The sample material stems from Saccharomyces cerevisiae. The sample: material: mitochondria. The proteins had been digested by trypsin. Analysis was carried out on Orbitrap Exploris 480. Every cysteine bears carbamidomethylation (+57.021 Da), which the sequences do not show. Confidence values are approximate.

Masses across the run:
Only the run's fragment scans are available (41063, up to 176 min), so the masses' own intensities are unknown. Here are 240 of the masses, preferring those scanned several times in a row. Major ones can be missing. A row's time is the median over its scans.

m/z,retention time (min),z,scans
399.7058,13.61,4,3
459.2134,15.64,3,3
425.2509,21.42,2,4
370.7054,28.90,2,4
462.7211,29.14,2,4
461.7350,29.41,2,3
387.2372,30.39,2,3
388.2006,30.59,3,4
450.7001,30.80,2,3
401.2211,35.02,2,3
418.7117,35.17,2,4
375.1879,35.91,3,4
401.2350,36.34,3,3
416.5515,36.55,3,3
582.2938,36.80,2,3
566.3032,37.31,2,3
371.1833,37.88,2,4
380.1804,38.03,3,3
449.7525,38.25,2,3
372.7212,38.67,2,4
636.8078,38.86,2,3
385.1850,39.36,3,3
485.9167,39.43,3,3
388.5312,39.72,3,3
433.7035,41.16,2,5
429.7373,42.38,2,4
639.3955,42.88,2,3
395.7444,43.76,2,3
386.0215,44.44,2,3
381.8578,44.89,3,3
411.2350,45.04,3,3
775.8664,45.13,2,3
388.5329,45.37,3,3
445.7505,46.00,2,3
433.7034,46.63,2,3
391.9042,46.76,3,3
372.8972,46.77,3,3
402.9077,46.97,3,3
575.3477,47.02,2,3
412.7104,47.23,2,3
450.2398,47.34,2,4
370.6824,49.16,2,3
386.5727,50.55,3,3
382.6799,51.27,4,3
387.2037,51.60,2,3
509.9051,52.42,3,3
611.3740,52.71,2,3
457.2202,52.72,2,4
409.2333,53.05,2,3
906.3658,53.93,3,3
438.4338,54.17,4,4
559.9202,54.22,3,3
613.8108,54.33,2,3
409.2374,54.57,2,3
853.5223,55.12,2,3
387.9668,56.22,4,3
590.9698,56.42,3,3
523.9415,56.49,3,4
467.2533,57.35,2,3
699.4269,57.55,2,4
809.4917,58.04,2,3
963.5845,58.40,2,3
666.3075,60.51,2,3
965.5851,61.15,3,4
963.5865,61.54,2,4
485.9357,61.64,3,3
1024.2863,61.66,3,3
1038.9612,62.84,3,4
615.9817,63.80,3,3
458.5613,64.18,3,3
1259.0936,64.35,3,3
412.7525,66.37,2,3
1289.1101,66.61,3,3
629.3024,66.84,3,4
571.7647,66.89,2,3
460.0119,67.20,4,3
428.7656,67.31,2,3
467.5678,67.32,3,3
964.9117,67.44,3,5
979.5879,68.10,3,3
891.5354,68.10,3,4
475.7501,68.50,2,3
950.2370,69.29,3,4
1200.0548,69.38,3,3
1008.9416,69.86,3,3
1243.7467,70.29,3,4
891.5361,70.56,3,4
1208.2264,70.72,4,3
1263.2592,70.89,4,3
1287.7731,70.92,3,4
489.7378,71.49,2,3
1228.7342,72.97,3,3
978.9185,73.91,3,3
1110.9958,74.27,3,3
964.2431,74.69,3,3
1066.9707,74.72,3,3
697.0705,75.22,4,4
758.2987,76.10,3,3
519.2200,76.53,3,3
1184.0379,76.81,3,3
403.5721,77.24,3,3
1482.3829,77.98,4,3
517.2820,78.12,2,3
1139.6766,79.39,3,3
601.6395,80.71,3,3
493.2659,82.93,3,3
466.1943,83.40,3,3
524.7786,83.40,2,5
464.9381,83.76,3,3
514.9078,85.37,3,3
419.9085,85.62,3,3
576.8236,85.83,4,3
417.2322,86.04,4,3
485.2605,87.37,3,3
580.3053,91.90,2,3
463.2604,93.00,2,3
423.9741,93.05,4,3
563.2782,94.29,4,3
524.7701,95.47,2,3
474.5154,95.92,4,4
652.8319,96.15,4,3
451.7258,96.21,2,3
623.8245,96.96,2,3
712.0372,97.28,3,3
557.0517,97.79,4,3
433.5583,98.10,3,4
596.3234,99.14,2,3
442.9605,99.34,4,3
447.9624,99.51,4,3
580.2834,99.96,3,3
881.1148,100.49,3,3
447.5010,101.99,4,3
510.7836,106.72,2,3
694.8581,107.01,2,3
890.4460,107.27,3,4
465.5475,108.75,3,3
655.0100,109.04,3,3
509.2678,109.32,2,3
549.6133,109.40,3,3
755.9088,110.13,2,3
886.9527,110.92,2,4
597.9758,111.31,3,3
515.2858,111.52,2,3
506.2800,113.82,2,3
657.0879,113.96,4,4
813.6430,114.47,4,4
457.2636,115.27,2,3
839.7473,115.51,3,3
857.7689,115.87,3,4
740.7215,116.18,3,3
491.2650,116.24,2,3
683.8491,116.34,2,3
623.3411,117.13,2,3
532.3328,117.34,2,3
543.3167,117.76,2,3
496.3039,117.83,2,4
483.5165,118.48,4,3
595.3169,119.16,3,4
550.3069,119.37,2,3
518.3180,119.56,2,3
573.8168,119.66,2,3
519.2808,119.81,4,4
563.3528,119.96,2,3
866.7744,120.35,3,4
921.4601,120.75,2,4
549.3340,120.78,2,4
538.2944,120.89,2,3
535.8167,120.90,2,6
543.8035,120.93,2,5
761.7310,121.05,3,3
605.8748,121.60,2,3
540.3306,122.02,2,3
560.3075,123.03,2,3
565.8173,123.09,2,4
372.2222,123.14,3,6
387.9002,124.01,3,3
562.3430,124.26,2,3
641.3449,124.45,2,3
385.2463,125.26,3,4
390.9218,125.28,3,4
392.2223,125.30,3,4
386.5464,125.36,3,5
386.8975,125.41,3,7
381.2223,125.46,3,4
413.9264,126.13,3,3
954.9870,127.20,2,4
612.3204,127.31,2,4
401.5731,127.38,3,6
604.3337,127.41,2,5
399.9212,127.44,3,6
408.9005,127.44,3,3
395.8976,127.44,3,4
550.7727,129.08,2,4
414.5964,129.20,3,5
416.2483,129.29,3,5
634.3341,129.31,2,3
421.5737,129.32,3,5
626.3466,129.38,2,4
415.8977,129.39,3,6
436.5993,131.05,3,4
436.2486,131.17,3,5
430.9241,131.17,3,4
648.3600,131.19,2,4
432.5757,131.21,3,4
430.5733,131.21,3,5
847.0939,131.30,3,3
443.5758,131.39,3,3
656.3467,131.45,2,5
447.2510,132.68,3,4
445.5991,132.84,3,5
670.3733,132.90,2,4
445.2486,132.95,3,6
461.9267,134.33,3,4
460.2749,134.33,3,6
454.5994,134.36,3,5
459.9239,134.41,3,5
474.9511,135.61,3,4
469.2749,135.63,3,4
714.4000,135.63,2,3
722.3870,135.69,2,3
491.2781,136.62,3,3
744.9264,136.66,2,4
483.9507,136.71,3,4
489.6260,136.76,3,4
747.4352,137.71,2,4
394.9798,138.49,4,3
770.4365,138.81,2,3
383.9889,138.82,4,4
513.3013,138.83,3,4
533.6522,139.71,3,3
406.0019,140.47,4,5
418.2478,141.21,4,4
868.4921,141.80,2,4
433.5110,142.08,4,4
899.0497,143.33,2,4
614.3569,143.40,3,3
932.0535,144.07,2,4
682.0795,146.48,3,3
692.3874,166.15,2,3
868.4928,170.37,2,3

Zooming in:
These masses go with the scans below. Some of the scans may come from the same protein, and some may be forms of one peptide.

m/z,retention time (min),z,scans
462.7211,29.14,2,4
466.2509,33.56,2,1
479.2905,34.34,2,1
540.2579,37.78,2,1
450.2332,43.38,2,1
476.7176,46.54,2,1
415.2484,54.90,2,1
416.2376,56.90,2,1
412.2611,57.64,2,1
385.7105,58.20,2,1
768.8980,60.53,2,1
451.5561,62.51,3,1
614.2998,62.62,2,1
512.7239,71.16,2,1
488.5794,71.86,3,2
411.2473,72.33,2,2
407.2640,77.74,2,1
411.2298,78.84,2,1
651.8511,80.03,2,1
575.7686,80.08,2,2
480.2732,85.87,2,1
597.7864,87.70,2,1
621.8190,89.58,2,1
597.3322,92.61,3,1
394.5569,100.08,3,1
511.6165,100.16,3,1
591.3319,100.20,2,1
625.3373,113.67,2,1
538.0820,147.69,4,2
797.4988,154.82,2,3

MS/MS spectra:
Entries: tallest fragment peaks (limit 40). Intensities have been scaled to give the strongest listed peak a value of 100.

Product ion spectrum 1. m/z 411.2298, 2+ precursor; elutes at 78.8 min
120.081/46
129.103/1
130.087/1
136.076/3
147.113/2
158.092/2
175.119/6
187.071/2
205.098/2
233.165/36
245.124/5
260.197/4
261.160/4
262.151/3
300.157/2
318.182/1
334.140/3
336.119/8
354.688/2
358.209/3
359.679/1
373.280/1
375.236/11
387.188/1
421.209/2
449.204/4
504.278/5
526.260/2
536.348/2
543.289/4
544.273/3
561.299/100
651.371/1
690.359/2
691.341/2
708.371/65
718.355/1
Matched peaks:
y1 147.113
y3 261.160
y4 318.182
y7 708.371
y7²⁺ 354.688
b4 504.278
b5 561.299
y1-H2O 129.103
y1-NH3 130.087
y7-NH3 691.341
b5-H2O 543.289
b5-NH3 544.273
immonium Y 136.076
Candidates:
- LIYNGGGK, 25%
- something else, 75%
From: Subtilisin-like protease 3 (YSP3, P25036), if the peptide is right
Likely also present: IGDYILK, charge 2, m/z 411.24; its peaks: y2 260.197, y3 373.280, b4 449.204, y4 536.348, y5 651.371

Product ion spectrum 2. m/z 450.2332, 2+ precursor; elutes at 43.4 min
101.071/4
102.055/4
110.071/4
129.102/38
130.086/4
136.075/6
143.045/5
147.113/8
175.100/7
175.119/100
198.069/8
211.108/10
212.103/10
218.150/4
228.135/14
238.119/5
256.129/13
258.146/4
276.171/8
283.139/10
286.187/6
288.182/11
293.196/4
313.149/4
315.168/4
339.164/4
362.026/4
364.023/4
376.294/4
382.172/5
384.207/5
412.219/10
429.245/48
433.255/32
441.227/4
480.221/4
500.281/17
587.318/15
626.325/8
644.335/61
Matched peaks:
y1 147.113
y2 218.150
y4 429.245
y5 500.281
y6 587.318
y7 644.335
b1 143.045
b2 256.129
b3 313.149
y1-H2O 129.102
y1-NH3 130.086
y3-NH3 315.168
y4-NH3 412.219
y7-H2O 626.325
b2-H2O 238.119
b4-H2O 382.172
a2 228.135
prec-H2O²⁺ 441.227
internal PN 212.103
internal IGS 258.146
internal APN 283.139
Candidates:
- [+27.9949]-NIGSAPNAK, 85%
- something else, 15%
From: ATP synthase subunit f, mitochondrial (ATP17, Q06405)

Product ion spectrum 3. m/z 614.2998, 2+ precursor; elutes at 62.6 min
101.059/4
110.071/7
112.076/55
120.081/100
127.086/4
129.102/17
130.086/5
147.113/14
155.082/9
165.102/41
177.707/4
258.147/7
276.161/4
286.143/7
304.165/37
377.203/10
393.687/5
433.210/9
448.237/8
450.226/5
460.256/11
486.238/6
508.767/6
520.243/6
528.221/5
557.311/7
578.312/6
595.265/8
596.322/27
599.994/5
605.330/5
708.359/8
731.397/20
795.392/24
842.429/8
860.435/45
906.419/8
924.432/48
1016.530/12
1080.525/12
Matched peaks:
y1 147.113
y3 377.203
y4 448.237
y6 708.359
y7 795.392
y8 924.432
y9 1080.525
b2 304.165
b3 433.210
b4 520.243
y1-H2O 129.102
y1-NH3 130.086
y2-H2O 258.147
y7-CH4SO 731.397
y8-CH4SO 860.435
y8-H2O 906.419
y9-CH4SO 1016.530
immonium F 120.081
Candidates:
- FK[+27.9949]ESLM[+15.9949]ATEK, 80%
- [+27.9949]-FKESLM[+15.9949]ATEK, 10%
Positional isomers that this scan does not fully resolve.
From: Cytochrome c oxidase subunit 13, mitochondrial (COX13, P32799)

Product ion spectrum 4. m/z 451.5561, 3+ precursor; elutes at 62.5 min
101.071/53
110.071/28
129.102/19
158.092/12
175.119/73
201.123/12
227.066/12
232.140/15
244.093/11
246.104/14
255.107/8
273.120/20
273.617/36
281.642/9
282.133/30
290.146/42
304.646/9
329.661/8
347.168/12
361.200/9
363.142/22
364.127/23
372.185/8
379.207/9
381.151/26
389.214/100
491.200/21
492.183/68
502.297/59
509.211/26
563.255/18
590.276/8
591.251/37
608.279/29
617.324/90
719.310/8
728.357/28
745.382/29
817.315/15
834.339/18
Matched peaks:
y1 175.119
y2 290.146
y3 389.214
y4 502.297
y5 617.324
y6 745.382
b2 244.093
b3 381.151
b4 509.211
b4²⁺ 255.107
b5 608.279
b5²⁺ 304.646
y1-NH3 158.092
y2-NH3 273.120
y3-NH3 372.185
y6-NH3 728.357
b2-NH3 227.066
b3-H2O 363.142
b3-NH3 364.127
b4-H2O 491.200
b4-NH3 492.183
b4-H2O²⁺ 246.104
b5-NH3 591.251
b6-NH3 719.310
b7-NH3 834.339
a1 101.071
immonium H 110.071
Candidates:
- QDHQVQDLVDR, 99%
From: MICOS complex subunit MIC12 (MIC12, P38341)

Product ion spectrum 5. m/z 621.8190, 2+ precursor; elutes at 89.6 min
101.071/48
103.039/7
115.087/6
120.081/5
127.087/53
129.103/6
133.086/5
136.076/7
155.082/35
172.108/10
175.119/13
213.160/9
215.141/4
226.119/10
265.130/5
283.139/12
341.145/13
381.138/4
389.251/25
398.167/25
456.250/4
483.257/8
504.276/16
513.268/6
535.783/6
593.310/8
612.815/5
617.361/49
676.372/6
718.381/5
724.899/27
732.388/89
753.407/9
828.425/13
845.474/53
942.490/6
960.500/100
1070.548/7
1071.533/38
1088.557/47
Matched peaks:
y1 175.119
y3 389.251
y4 504.276
y5 617.361
y6 732.388
y7 845.474
y8 960.500
y9 1088.557
y10²⁺ 593.310
b2 155.082
b3 283.139
b4 398.167
y8-H2O 942.490
y9-H2O 1070.548
y9-NH3 1071.533
y9-H2O²⁺ 535.783
b3-H2O 265.130
b4-NH3 381.138
a2 127.087
prec-H2O²⁺ 612.815
internal TI 215.141
internal PQ 226.119
internal PQD 341.145
immonium Q 101.071
Candidates:
- GPQDIDLDTIR, 99%
From: Mitochondrial inner membrane i-AAA protease supercomplex subunit MGR1 (MGR1, P25573)

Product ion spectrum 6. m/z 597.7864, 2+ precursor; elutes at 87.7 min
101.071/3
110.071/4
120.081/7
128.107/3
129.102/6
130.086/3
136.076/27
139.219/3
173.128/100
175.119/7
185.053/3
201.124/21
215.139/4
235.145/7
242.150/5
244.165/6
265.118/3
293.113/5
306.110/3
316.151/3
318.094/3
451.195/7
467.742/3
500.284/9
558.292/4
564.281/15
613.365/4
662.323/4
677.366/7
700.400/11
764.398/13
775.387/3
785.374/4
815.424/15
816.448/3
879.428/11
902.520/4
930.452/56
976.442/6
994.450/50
Matched peaks:
y1 175.119
y3 451.195
y4 564.281
y5 677.366
y6 764.398
y7 879.428
y8 994.450
b2 201.124
b3 316.151
y4-CH4SO 500.284
y5-CH4SO 613.365
y6-CH4SO 700.400
y7-CH4SO 815.424
y8-CH4SO 930.452
y8-H2O 976.442
a2 173.128
internal DDS 318.094
Candidates:
- SIDDSILM[+15.9949]ER, 99%
From: Protein PET111, mitochondrial (PET111, P08468)

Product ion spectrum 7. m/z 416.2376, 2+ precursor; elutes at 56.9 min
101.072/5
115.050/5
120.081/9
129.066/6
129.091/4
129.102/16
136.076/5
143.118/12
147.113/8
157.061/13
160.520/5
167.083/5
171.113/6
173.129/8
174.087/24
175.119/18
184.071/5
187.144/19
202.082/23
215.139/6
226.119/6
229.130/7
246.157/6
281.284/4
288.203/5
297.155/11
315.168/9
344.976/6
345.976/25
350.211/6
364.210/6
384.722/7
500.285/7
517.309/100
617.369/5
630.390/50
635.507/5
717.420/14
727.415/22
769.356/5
Matched peaks:
y1 175.119
y2 246.157
y5 517.309
y6 630.390
y7 717.420
b2 202.082
b3 315.168
y2-NH3 229.130
y5-NH3 500.285
y7-H2O²⁺ 350.211
b2-H2O 184.071
b3-H2O 297.155
a2 174.087
internal GL-CO 143.118
internal GL 171.113
internal LT-CO 187.144
internal LT 215.139
Candidates:
- NSLTGLAR, 99%
From: Protein PET111, mitochondrial (PET111, P08468)

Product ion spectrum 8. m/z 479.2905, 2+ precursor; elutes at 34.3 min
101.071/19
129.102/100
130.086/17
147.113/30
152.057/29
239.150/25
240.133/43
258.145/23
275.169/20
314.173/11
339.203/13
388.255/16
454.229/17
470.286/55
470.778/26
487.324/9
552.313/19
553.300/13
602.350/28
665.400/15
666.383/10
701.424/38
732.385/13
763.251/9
Matched peaks:
y1 147.113
y2 275.169
y3 388.255
y4 487.324
y5 602.350
y6 701.424
y1-H2O 129.102
y1-NH3 130.086
y2-NH3 258.145
b2-H2O 239.150
b2-NH3 240.133
b3-NH3 339.203
b4-NH3 454.229
b5-H2O 552.313
b5-NH3 553.300
b6-H2O 665.400
b6-NH3 666.383
a1 101.071
prec-H2O²⁺ 470.286
prec-NH3²⁺ 470.778
internal VDV 314.173
Candidates:
- QKVDVIQK, 99%
From: Large ribosomal subunit protein uL4m (YML6, P51998)

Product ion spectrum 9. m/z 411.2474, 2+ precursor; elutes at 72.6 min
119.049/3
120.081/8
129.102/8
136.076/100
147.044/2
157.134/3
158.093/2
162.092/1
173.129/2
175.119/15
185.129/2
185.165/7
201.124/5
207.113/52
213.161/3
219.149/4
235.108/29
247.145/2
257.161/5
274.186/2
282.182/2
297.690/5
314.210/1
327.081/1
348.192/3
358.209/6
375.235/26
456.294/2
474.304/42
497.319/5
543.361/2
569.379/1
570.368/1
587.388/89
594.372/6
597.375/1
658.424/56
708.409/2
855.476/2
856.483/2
Matched peaks:
y1 175.119
y2 274.186
y3 375.235
y4 474.304
y5 587.388
y6 658.424
b2 235.108
b3 348.192
y1-NH3 158.093
y2-NH3 257.161
y3-NH3 358.209
y4-H2O 456.294
y5-H2O 569.379
a2 207.113
internal AL-CO 157.134
internal VT-CO 173.129
internal AL 185.129
internal LV-CO 185.165
internal VT 201.124
internal LV 213.161
internal LVT 314.210
immonium Y 136.076
Candidates:
- YALVTVR, 99%
From: Large ribosomal subunit protein uL4m (YML6, P51998)

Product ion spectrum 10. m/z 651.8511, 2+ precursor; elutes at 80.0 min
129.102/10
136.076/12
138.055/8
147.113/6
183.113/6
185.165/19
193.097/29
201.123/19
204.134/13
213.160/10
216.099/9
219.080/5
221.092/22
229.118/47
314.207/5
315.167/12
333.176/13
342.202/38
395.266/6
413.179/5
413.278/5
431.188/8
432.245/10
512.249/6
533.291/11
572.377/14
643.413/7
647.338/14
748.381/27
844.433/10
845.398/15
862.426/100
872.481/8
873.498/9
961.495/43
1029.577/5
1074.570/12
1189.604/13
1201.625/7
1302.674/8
Matched peaks:
y1 147.113
y2 204.134
y3 333.176
y4 432.245
y5 533.291
y6 647.338
y7 748.381
y8 862.426
y9 961.495
y10 1074.570
y11 1189.604
b2 229.118
b3 342.202
y1-H2O 129.102
y3-H2O 315.167
y8-NH3 845.398
a2 201.123
a3 314.207
internal LV-CO 185.165
internal LV 213.160
internal NT 216.099
internal NTNT 431.188
Candidates:
- LDLVNTNTVEGK, 99%
From: Large ribosomal subunit protein uL4m (YML6, P51998)

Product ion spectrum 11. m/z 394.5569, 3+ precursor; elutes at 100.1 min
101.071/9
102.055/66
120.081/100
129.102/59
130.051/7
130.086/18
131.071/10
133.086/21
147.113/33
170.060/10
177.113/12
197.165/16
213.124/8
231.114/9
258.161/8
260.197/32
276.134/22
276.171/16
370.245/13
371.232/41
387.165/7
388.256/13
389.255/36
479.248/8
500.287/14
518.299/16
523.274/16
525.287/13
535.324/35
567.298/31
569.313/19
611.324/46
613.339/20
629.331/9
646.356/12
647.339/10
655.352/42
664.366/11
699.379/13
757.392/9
Matched peaks:
y1 147.113
y2 260.197
y3 388.256
y4 535.324
y5 664.366
b2 276.171
b3 389.255
b4 518.299
b5 647.339
y1-H2O 129.102
y1-NH3 130.086
y3-H2O 370.245
y3-NH3 371.232
y5-H2O 646.356
b2-H2O 258.161
b4-H2O 500.287
b5-H2O 629.331
internal FQ 276.134
immonium Q 101.071
immonium E 102.055
immonium F 120.081
Candidates:
- KFLEEFQLK, 99%
From: Large ribosomal subunit protein uL4m (YML6, P51998)

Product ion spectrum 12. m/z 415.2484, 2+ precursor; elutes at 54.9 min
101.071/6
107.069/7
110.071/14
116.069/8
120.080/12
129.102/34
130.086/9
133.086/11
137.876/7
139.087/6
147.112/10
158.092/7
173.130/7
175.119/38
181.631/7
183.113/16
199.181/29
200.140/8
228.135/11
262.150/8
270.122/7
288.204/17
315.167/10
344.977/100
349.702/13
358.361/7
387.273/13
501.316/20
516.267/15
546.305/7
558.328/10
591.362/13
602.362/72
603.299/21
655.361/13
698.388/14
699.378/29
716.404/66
Matched peaks:
y1 175.119
y2 288.204
y3 387.273
y4 501.316
y5 602.362
y6 716.404
b2 228.135
y1-NH3 158.092
y6-H2O 698.388
y6-NH3 699.378
y6-H2O²⁺ 349.702
a2 200.140
internal TNV 315.167
Candidates:
- LNTNVIR, 99%
From: 1,3-beta-glucanosyltransferase GAS1 (GAS1, P22146)

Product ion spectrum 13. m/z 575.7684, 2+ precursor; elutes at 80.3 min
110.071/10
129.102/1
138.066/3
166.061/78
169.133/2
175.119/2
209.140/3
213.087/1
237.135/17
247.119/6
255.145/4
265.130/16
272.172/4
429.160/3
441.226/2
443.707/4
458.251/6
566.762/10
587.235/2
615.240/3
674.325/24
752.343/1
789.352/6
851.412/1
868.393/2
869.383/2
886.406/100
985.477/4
Matched peaks:
y1 175.119
y2 272.172
y3 458.251
y5 674.325
y6 789.352
y7 886.406
y7²⁺ 443.707
y8 985.477
b1 166.061
b2 265.130
y2-NH3 255.145
y3-NH3 441.226
y7-H2O 868.393
y7-NH3 869.383
b2-H2O 247.119
a1 138.066
a2 237.135
prec-H2O²⁺ 566.762
internal PD 213.087
internal PDSE 429.160
internal PDSEW 615.240
immonium H 110.071
Candidates:
- [+27.9949]-HVPDSEWPR, 90%
From: Cytochrome c oxidase subunit 13, mitochondrial (COX13, P32799)

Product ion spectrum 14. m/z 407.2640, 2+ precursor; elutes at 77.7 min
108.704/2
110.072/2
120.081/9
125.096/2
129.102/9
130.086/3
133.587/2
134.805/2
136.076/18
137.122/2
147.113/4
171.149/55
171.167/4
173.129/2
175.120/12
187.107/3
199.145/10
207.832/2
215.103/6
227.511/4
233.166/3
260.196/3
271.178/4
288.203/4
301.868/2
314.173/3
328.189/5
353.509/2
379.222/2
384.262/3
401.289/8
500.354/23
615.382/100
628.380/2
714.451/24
Matched peaks:
y1 175.120
y2 288.203
y3 401.289
y4 500.354
y5 615.382
y6 714.451
b2 199.145
b3 314.173
y2-NH3 271.178
y3-NH3 384.262
a2 171.149
internal VD-CO 187.107
internal VD 215.103
internal DVI 328.189
Candidates:
- VVDVILR, 99%
From: Protein PET111, mitochondrial (PET111, P08468)

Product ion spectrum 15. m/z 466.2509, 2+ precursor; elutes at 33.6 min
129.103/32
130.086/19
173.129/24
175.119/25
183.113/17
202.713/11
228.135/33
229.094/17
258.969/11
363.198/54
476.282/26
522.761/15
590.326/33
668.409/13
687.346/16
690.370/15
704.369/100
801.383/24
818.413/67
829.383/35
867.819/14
Matched peaks:
y1 175.119
y3 363.198
y4 476.282
y5 590.326
y6 704.369
y7 818.413
b2 228.135
y6-NH3 687.346
y7-NH3 801.383
internal NN 229.094
Candidates:
- LNNNISTR, 99%
From: Protein PET111, mitochondrial (PET111, P08468)

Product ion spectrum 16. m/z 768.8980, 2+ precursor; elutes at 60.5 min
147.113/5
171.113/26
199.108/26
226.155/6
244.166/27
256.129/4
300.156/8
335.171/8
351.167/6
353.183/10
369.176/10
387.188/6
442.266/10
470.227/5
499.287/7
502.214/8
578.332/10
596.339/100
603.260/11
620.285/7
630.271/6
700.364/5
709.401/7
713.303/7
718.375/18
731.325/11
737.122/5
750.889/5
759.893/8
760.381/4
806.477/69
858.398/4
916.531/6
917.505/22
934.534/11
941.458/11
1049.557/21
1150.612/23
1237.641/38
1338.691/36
Matched peaks:
y1 147.113
y2 244.166
y4 442.266
y5 499.287
y6 596.339
y8 806.477
y9 934.534
y10 1049.557
y11 1150.612
y12 1237.641
y13 1338.691
y14²⁺ 718.375
b2 199.108
b3 300.156
b4 387.188
b6 603.260
b7 731.325
b9 941.458
y2-H2O 226.155
y6-H2O 578.332
y9-H2O 916.531
y9-NH3 917.505
b4-H2O 369.176
b5-H2O 470.227
a2 171.113
prec-H2O²⁺ 759.893
prec-NH3²⁺ 760.381
internal GPT 256.129
internal PGPT 353.183
internal PTSTD 502.214
internal PTSTDQ 630.271
Candidates:
- TPTSTDQPLPGPTPK, 99%
From: Mitochondrial inner membrane i-AAA protease supercomplex subunit MGR1 (MGR1, P25573)

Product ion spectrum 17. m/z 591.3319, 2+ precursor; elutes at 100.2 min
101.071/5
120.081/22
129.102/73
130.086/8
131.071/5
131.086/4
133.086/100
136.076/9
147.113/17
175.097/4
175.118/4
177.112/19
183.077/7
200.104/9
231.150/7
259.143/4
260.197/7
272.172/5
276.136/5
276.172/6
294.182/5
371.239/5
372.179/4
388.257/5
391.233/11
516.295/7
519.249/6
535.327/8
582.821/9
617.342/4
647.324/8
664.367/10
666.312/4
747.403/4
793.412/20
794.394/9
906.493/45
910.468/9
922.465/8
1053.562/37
Same neutral mass as scan 11, at another charge and at about the same time. The peaks in common include that scan's b2, y1, y2, y3, y4 and y5.
Matched peaks:
y1 147.113
y2 260.197
y3 388.257
y4 535.327
y5 664.367
y6 793.412
y7 906.493
y8 1053.562
b2 276.172
b7 922.465
y1-H2O 129.102
y1-NH3 130.086
b2-NH3 259.143
b3-H2O 371.239
prec-NH3²⁺ 582.821
internal FQ 276.136
internal LEE 372.179
internal FLEE 519.249
immonium Q 101.071
immonium F 120.081
Candidates:
- KFLEEFQLK, 99%
From: Large ribosomal subunit protein uL4m (YML6, P51998)

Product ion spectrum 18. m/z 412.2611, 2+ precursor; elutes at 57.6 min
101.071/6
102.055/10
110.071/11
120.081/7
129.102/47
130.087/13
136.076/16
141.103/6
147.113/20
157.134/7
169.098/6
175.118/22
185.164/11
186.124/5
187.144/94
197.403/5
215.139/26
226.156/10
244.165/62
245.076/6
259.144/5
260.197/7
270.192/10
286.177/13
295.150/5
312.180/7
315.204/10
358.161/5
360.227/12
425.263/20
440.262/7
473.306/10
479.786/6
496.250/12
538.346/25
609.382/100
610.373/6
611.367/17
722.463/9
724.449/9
Matched peaks:
y1 175.118
y2 312.180
y3 425.263
y4 538.346
y5 609.382
y6 722.463
b2 215.139
b3 286.177
y2-NH3 295.150
a2 187.144
immonium H 110.071
Candidates:
- TLAIIHR, 99%
From: Protein PET111, mitochondrial (PET111, P08468) (or a close relative)

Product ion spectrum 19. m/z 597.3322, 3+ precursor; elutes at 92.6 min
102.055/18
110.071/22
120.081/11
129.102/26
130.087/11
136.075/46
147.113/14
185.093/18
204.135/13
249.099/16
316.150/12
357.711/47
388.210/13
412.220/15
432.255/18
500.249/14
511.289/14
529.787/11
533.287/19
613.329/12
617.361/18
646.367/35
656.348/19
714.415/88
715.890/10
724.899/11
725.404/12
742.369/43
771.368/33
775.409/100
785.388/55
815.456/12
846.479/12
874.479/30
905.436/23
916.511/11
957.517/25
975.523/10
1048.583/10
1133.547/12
Matched peaks:
y1 147.113
y2 204.135
y7 617.361
y8 714.415
y8²⁺ 357.711
y9 815.456
y10 916.511
b4 533.287
b5 646.367
b6 775.409
b6²⁺ 388.210
b7 874.479
b8 975.523
y1-H2O 129.102
y1-NH3 130.087
b8-H2O 957.517
b9-H2O²⁺ 529.787
a7 846.479
internal PTAAA 412.220
internal PTAAAV 511.289
immonium E 102.055
immonium F 120.081
Candidates:
- TRFQLEVTTPTAAAVGK, 99%
From: Mitochondrial 2-oxodicarboxylate carrier 2 (ODC2, Q99297)

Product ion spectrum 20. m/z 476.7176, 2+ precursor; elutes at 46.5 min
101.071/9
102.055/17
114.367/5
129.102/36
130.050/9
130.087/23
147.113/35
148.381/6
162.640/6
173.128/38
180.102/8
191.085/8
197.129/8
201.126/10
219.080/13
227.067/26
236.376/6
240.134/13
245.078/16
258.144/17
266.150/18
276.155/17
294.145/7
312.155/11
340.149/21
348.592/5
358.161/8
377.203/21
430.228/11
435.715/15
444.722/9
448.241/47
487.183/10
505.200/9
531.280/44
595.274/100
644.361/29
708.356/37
Matched peaks:
y1 147.113
y2 276.155
y3 377.203
y4 448.241
y5 595.274
y6 708.356
b2 245.078
b3 358.161
b4 505.200
y1-H2O 129.102
y1-NH3 130.087
y2-H2O 258.144
y4-H2O 430.228
y5-CH4SO 531.280
y6-CH4SO 644.361
b2-H2O 227.067
b3-H2O 340.149
b4-H2O 487.183
a1 130.050
prec-CH4SO²⁺ 444.722
internal SL-CO 173.128
internal M[+15.9949]A-CO 191.085
internal SL 201.126
internal M[+15.9949]A 219.080
immonium E 102.055
Candidates:
- [+27.9949]-ESLM[+15.9949]ATEK, 85%
- ES[+27.9949]LM[+15.9949]ATEK, 5%
Positional isomers that this scan does not fully resolve.
From: Cytochrome c oxidase subunit 13, mitochondrial (COX13, P32799)

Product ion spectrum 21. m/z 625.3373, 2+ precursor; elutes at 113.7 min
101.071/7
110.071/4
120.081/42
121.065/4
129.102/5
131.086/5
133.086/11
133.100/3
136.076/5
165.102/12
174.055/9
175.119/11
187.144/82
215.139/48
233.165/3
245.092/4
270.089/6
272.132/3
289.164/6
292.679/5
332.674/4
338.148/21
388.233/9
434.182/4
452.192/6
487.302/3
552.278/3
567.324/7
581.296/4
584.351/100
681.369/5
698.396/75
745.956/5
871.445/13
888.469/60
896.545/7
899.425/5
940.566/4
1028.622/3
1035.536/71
Matched peaks:
y1 175.119
y2 289.164
y3 388.233
y4 487.302
y5 584.351
y5²⁺ 292.679
y6 698.396
y7 888.469
y8 1035.536
b2 215.139
b4 552.278
y2-NH3 272.132
y5-NH3 567.324
y6-NH3 681.369
y7-NH3 871.445
a2 187.144
internal FW[+3.9949] 338.148
internal FW[+3.9949]N 452.192
immonium F 120.081
Candidates:
- TLFW[+3.9949]NPVVNR, 90%
From: Cytochrome c oxidase subunit 13, mitochondrial (COX13, P32799)

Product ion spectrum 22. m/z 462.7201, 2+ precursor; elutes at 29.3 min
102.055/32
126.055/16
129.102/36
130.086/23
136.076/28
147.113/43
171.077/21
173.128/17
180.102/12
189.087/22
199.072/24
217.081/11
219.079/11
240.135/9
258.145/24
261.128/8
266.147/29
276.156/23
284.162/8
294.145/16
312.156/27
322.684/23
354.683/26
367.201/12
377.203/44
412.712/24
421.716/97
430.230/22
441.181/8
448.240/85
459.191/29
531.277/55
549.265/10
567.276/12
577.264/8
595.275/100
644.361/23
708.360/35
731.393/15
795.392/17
Relative to scan 20, this peptide measures about 28.00 Da lighter. Shared peaks include that scan's y1, y2, y3, y4, y5 and y6. Moved by the same mass: scan 20's b2 to 217.081.
Matched peaks:
y1 147.113
y2 276.156
y3 377.203
y4 448.240
y5 595.275
y6 708.360
y6²⁺ 354.683
y7 795.392
b2 217.081
y1-H2O 129.102
y1-NH3 130.086
y2-H2O 258.145
y4-H2O 430.230
y5-CH4SO 531.277
y5-H2O 577.264
y6-CH4SO 644.361
y6-CH4SO²⁺ 322.684
y7-CH4SO 731.393
b2-H2O 199.072
b3-H2O 312.156
b4-H2O 459.191
a1 102.055
a2 189.087
internal M[+15.9949]A 219.079
internal LM[+15.9949] 261.128
Candidates:
- ESLM[+15.9949]ATEK, 99%
From: Cytochrome c oxidase subunit 13, mitochondrial (COX13, P32799)

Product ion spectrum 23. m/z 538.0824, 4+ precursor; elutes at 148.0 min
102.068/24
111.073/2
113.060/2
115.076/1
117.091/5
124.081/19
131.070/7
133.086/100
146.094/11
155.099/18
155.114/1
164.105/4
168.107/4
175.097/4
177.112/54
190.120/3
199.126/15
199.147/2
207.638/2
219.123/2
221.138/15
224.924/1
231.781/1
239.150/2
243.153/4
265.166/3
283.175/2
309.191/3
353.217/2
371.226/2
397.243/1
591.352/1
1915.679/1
Matched peaks: -
Candidates: no reliable match

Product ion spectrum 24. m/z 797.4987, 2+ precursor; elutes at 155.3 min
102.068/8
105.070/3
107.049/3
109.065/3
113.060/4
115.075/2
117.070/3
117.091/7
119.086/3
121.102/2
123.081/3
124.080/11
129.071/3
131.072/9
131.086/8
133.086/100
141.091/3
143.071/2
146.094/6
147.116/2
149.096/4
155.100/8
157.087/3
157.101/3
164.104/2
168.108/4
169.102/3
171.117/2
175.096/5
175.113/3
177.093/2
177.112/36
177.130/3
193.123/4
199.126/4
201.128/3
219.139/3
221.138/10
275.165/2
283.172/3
Matched peaks: -
Candidates: unidentified

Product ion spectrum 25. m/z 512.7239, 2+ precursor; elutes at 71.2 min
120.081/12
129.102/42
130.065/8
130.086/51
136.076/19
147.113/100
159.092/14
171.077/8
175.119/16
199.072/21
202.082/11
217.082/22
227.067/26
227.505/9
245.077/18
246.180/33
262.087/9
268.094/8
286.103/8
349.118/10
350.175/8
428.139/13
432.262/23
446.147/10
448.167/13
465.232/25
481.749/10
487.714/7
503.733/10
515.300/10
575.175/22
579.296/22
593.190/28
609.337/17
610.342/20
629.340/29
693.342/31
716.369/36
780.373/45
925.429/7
Matched peaks:
y1 147.113
y2 246.180
y3 432.262
y4 579.296
y5 693.342
y6 780.373
b2 245.077
b4 446.147
b5 593.190
y1-H2O 129.102
y1-NH3 130.086
y4-CH4SO 515.300
y5-CH4SO 629.340
y6-CH4SO 716.369
b2-H2O 227.067
b4-H2O 428.139
b5-H2O 575.175
a2 217.082
internal SN 202.082
internal NM[+15.9949] 262.087
internal SNM[+15.9949] 349.118
internal NM[+15.9949]W 448.167
immonium W 159.092
Candidates:
- [+27.9949]-DTSNM[+15.9949]WVK, 85%
- something else, 15%
From: Cytochrome c oxidase subunit 13, mitochondrial (COX13, P32799)

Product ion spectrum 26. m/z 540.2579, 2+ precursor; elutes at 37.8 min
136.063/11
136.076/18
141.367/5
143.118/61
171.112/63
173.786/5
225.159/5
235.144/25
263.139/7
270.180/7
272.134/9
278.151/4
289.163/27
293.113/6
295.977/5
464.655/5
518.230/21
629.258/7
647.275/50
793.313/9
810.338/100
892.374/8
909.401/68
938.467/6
Matched peaks:
y2 289.163
y4 518.230
y5 647.275
y6 810.338
y7 909.401
b2 171.112
b3 270.180
y2-NH3 272.134
y5-H2O 629.258
y6-NH3 793.313
y7-NH3 892.374
a2 143.118
internal VY-CO 235.144
internal VY 263.139
internal YE 293.113
immonium Y 136.076
Candidates:
- AVVYENDNR, 99%
From: Large ribosomal subunit protein uL4m (YML6, P51998)

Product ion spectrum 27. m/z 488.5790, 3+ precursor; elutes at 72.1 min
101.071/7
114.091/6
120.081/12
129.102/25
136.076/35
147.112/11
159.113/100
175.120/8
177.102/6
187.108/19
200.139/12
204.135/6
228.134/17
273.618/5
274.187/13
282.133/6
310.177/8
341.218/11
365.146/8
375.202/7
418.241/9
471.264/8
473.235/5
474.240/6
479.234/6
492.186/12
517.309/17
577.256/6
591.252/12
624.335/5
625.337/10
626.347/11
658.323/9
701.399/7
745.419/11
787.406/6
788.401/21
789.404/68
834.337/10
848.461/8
Matched peaks:
y1 147.112
y3 418.241
y4 517.309
y6 745.419
b4 492.186
b5 591.252
b7 834.337
y1-H2O 129.102
immonium Q 101.071
Candidates:
- [-17.0265]-QDHQVQDLVDRK, 90%
From: MICOS complex subunit MIC12 (MIC12, P38341)

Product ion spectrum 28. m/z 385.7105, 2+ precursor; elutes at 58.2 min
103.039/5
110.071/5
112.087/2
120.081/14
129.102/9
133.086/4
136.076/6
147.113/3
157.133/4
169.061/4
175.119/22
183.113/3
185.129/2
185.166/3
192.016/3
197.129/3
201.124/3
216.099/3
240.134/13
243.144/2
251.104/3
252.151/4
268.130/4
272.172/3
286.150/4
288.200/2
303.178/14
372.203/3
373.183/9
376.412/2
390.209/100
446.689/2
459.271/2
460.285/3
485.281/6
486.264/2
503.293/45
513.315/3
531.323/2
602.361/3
Matched peaks:
y1 175.119
y2 303.178
y3 390.209
y4 503.293
y4²⁺ 252.151
y5 602.361
b2 169.061
b3 268.130
y2-NH3 286.150
y3-NH3 373.183
y4-H2O 485.281
y4-NH3 486.264
y4-H2O²⁺ 243.144
b3-NH3 251.104
a3 240.134
internal LS-H2O 183.113
internal LS 201.124
internal SQ 216.099
immonium R-NH3 112.087
Candidates:
- [-17.0265]-QGVLSQR, 99%
From: MICOS subunit MIC26 (MIC26, P50087)

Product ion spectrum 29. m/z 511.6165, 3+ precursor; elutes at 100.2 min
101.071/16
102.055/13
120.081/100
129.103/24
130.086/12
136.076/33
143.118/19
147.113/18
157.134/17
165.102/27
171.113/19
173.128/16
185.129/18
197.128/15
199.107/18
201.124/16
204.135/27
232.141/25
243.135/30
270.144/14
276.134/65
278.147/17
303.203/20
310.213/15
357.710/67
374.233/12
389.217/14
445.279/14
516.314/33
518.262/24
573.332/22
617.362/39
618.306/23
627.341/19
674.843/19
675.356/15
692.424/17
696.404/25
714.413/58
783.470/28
Relative to scan 19, this peptide measures about 257.15 Da lighter. The peaks in common include that scan's y1, y2, y7, y8 and y8²⁺. Moved by the same mass: scan 19's b4 to 276.134 (b2 here), b5 to 389.217 (b3 here), b6 to 518.262 (b4 here).
Matched peaks:
y1 147.113
y2 204.135
y3 303.203
y4 374.233
y5 445.279
y6 516.314
y7 617.362
y8 714.413
y8²⁺ 357.710
b2 276.134
b3 389.217
b4 518.262
y1-H2O 129.103
y1-NH3 130.086
y8-H2O 696.404
internal AV-CO 143.118
internal AV 171.113
internal VT-CO 173.128
internal TP 199.107
internal VT 201.124
internal LE 243.135
internal PTA 270.144
immonium Q 101.071
immonium E 102.055
immonium F 120.081
Candidates:
- FQLEVTTPTAAAVGK, 99%
From: Mitochondrial 2-oxodicarboxylate carrier 2 (ODC2, Q99297)

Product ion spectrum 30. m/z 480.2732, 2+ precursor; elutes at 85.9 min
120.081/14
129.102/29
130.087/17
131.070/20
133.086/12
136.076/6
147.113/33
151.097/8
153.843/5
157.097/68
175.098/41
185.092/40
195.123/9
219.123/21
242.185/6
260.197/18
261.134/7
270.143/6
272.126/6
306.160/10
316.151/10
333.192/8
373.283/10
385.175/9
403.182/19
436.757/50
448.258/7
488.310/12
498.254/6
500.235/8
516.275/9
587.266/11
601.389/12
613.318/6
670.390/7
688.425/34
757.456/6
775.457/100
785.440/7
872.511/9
Matched peaks:
y1 147.113
y2 260.197
y3 373.283
y4 488.310
y5 601.389
y6 688.425
y7 775.457
y8 872.511
y8²⁺ 436.757
b2 185.092
b3 272.126
b6 587.266
y1-H2O 129.102
y1-NH3 130.087
y2-H2O 242.185
y7-H2O 757.456
a2 157.097
internal SLD 316.151
internal SSLD 403.182
internal PSSLD 500.235
internal PSSLDI 613.318
Candidates:
- SPSSLDILK, 99%
From: Protein PET111, mitochondrial (PET111, P08468)

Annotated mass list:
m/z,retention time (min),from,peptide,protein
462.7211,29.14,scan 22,ESLM[+15.9949]ATEK,COX13
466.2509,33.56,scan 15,LNNNISTR,PET111
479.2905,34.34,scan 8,QKVDVIQK,YML6
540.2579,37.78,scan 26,AVVYENDNR,YML6
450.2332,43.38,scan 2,[+27.9949]-NIGSAPNAK,ATP17
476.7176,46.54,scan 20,[+27.9949]-ESLM[+15.9949]ATEK (site uncertain),COX13
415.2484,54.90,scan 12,LNTNVIR,GAS1
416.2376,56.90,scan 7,NSLTGLAR,PET111
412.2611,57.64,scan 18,TLAIIHR,PET111 (or a close relative)
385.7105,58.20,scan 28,[-17.0265]-QGVLSQR,MIC26
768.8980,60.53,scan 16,TPTSTDQPLPGPTPK,MGR1
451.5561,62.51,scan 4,QDHQVQDLVDR,MIC12
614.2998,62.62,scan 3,FK[+27.9949]ESLM[+15.9949]ATEK (site uncertain),COX13
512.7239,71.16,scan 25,[+27.9949]-DTSNM[+15.9949]WVK,COX13
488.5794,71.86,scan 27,[-17.0265]-QDHQVQDLVDRK,MIC12
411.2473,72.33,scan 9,YALVTVR,YML6
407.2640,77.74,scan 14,VVDVILR,PET111
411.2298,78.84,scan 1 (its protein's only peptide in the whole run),LIYNGGGK (only a guess),"YSP3, if the peptide is right (rests on one peptide)"
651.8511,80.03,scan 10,LDLVNTNTVEGK,YML6
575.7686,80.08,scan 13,[+27.9949]-HVPDSEWPR,COX13
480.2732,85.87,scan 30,SPSSLDILK,PET111
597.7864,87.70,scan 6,SIDDSILM[+15.9949]ER,PET111
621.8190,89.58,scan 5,GPQDIDLDTIR,MGR1
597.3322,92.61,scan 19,TRFQLEVTTPTAAAVGK,ODC2
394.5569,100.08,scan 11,KFLEEFQLK,YML6
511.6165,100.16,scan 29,FQLEVTTPTAAAVGK,ODC2
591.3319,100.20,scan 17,KFLEEFQLK,YML6
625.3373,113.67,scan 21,TLFW[+3.9949]NPVVNR,COX13
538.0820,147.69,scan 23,unlabelled,-
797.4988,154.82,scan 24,unlabelled,-

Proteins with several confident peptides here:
- Scans 3, 13, 20, 21, 22 and 25: 5 peptides of Cytochrome c oxidase subunit 13, mitochondrial (COX13, P32799). These scans cover residues 33-42, 46-53, 86-94 and 114-123 of its 129 residues.
- Scans 4 and 27: 2 peptides of MICOS complex subunit MIC12 (MIC12, P38341). These scans cover residues 45-56 of its 106 residues.
- Scans 5 and 16: 2 peptides of Mitochondrial inner membrane i-AAA protease supercomplex subunit MGR1 (MGR1, P25573). These scans cover residues 355-365 and 395-409 of its 417 residues.
- Scans 6, 7, 14, 15, 18 and 30: 6 peptides of Protein PET111, mitochondrial (PET111, P08468). These scans cover residues 80-88, 291-297, 347-356, 364-371 and 565-579 of its 800 residues. 1 of the peptides could also come from a close relative.
- Scans 8, 9, 10, 11, 17 and 26: 5 peptides of Large ribosomal subunit protein uL4m (YML6, P51998). These scans cover residues 41-47, 77-85, 187-198, 209-217 and 241-248 of its 286 residues.
- Scans 19 and 29: 2 peptides of Mitochondrial 2-oxodicarboxylate carrier 2 (ODC2, Q99297). These scans cover residues 38-54 of its 307 residues.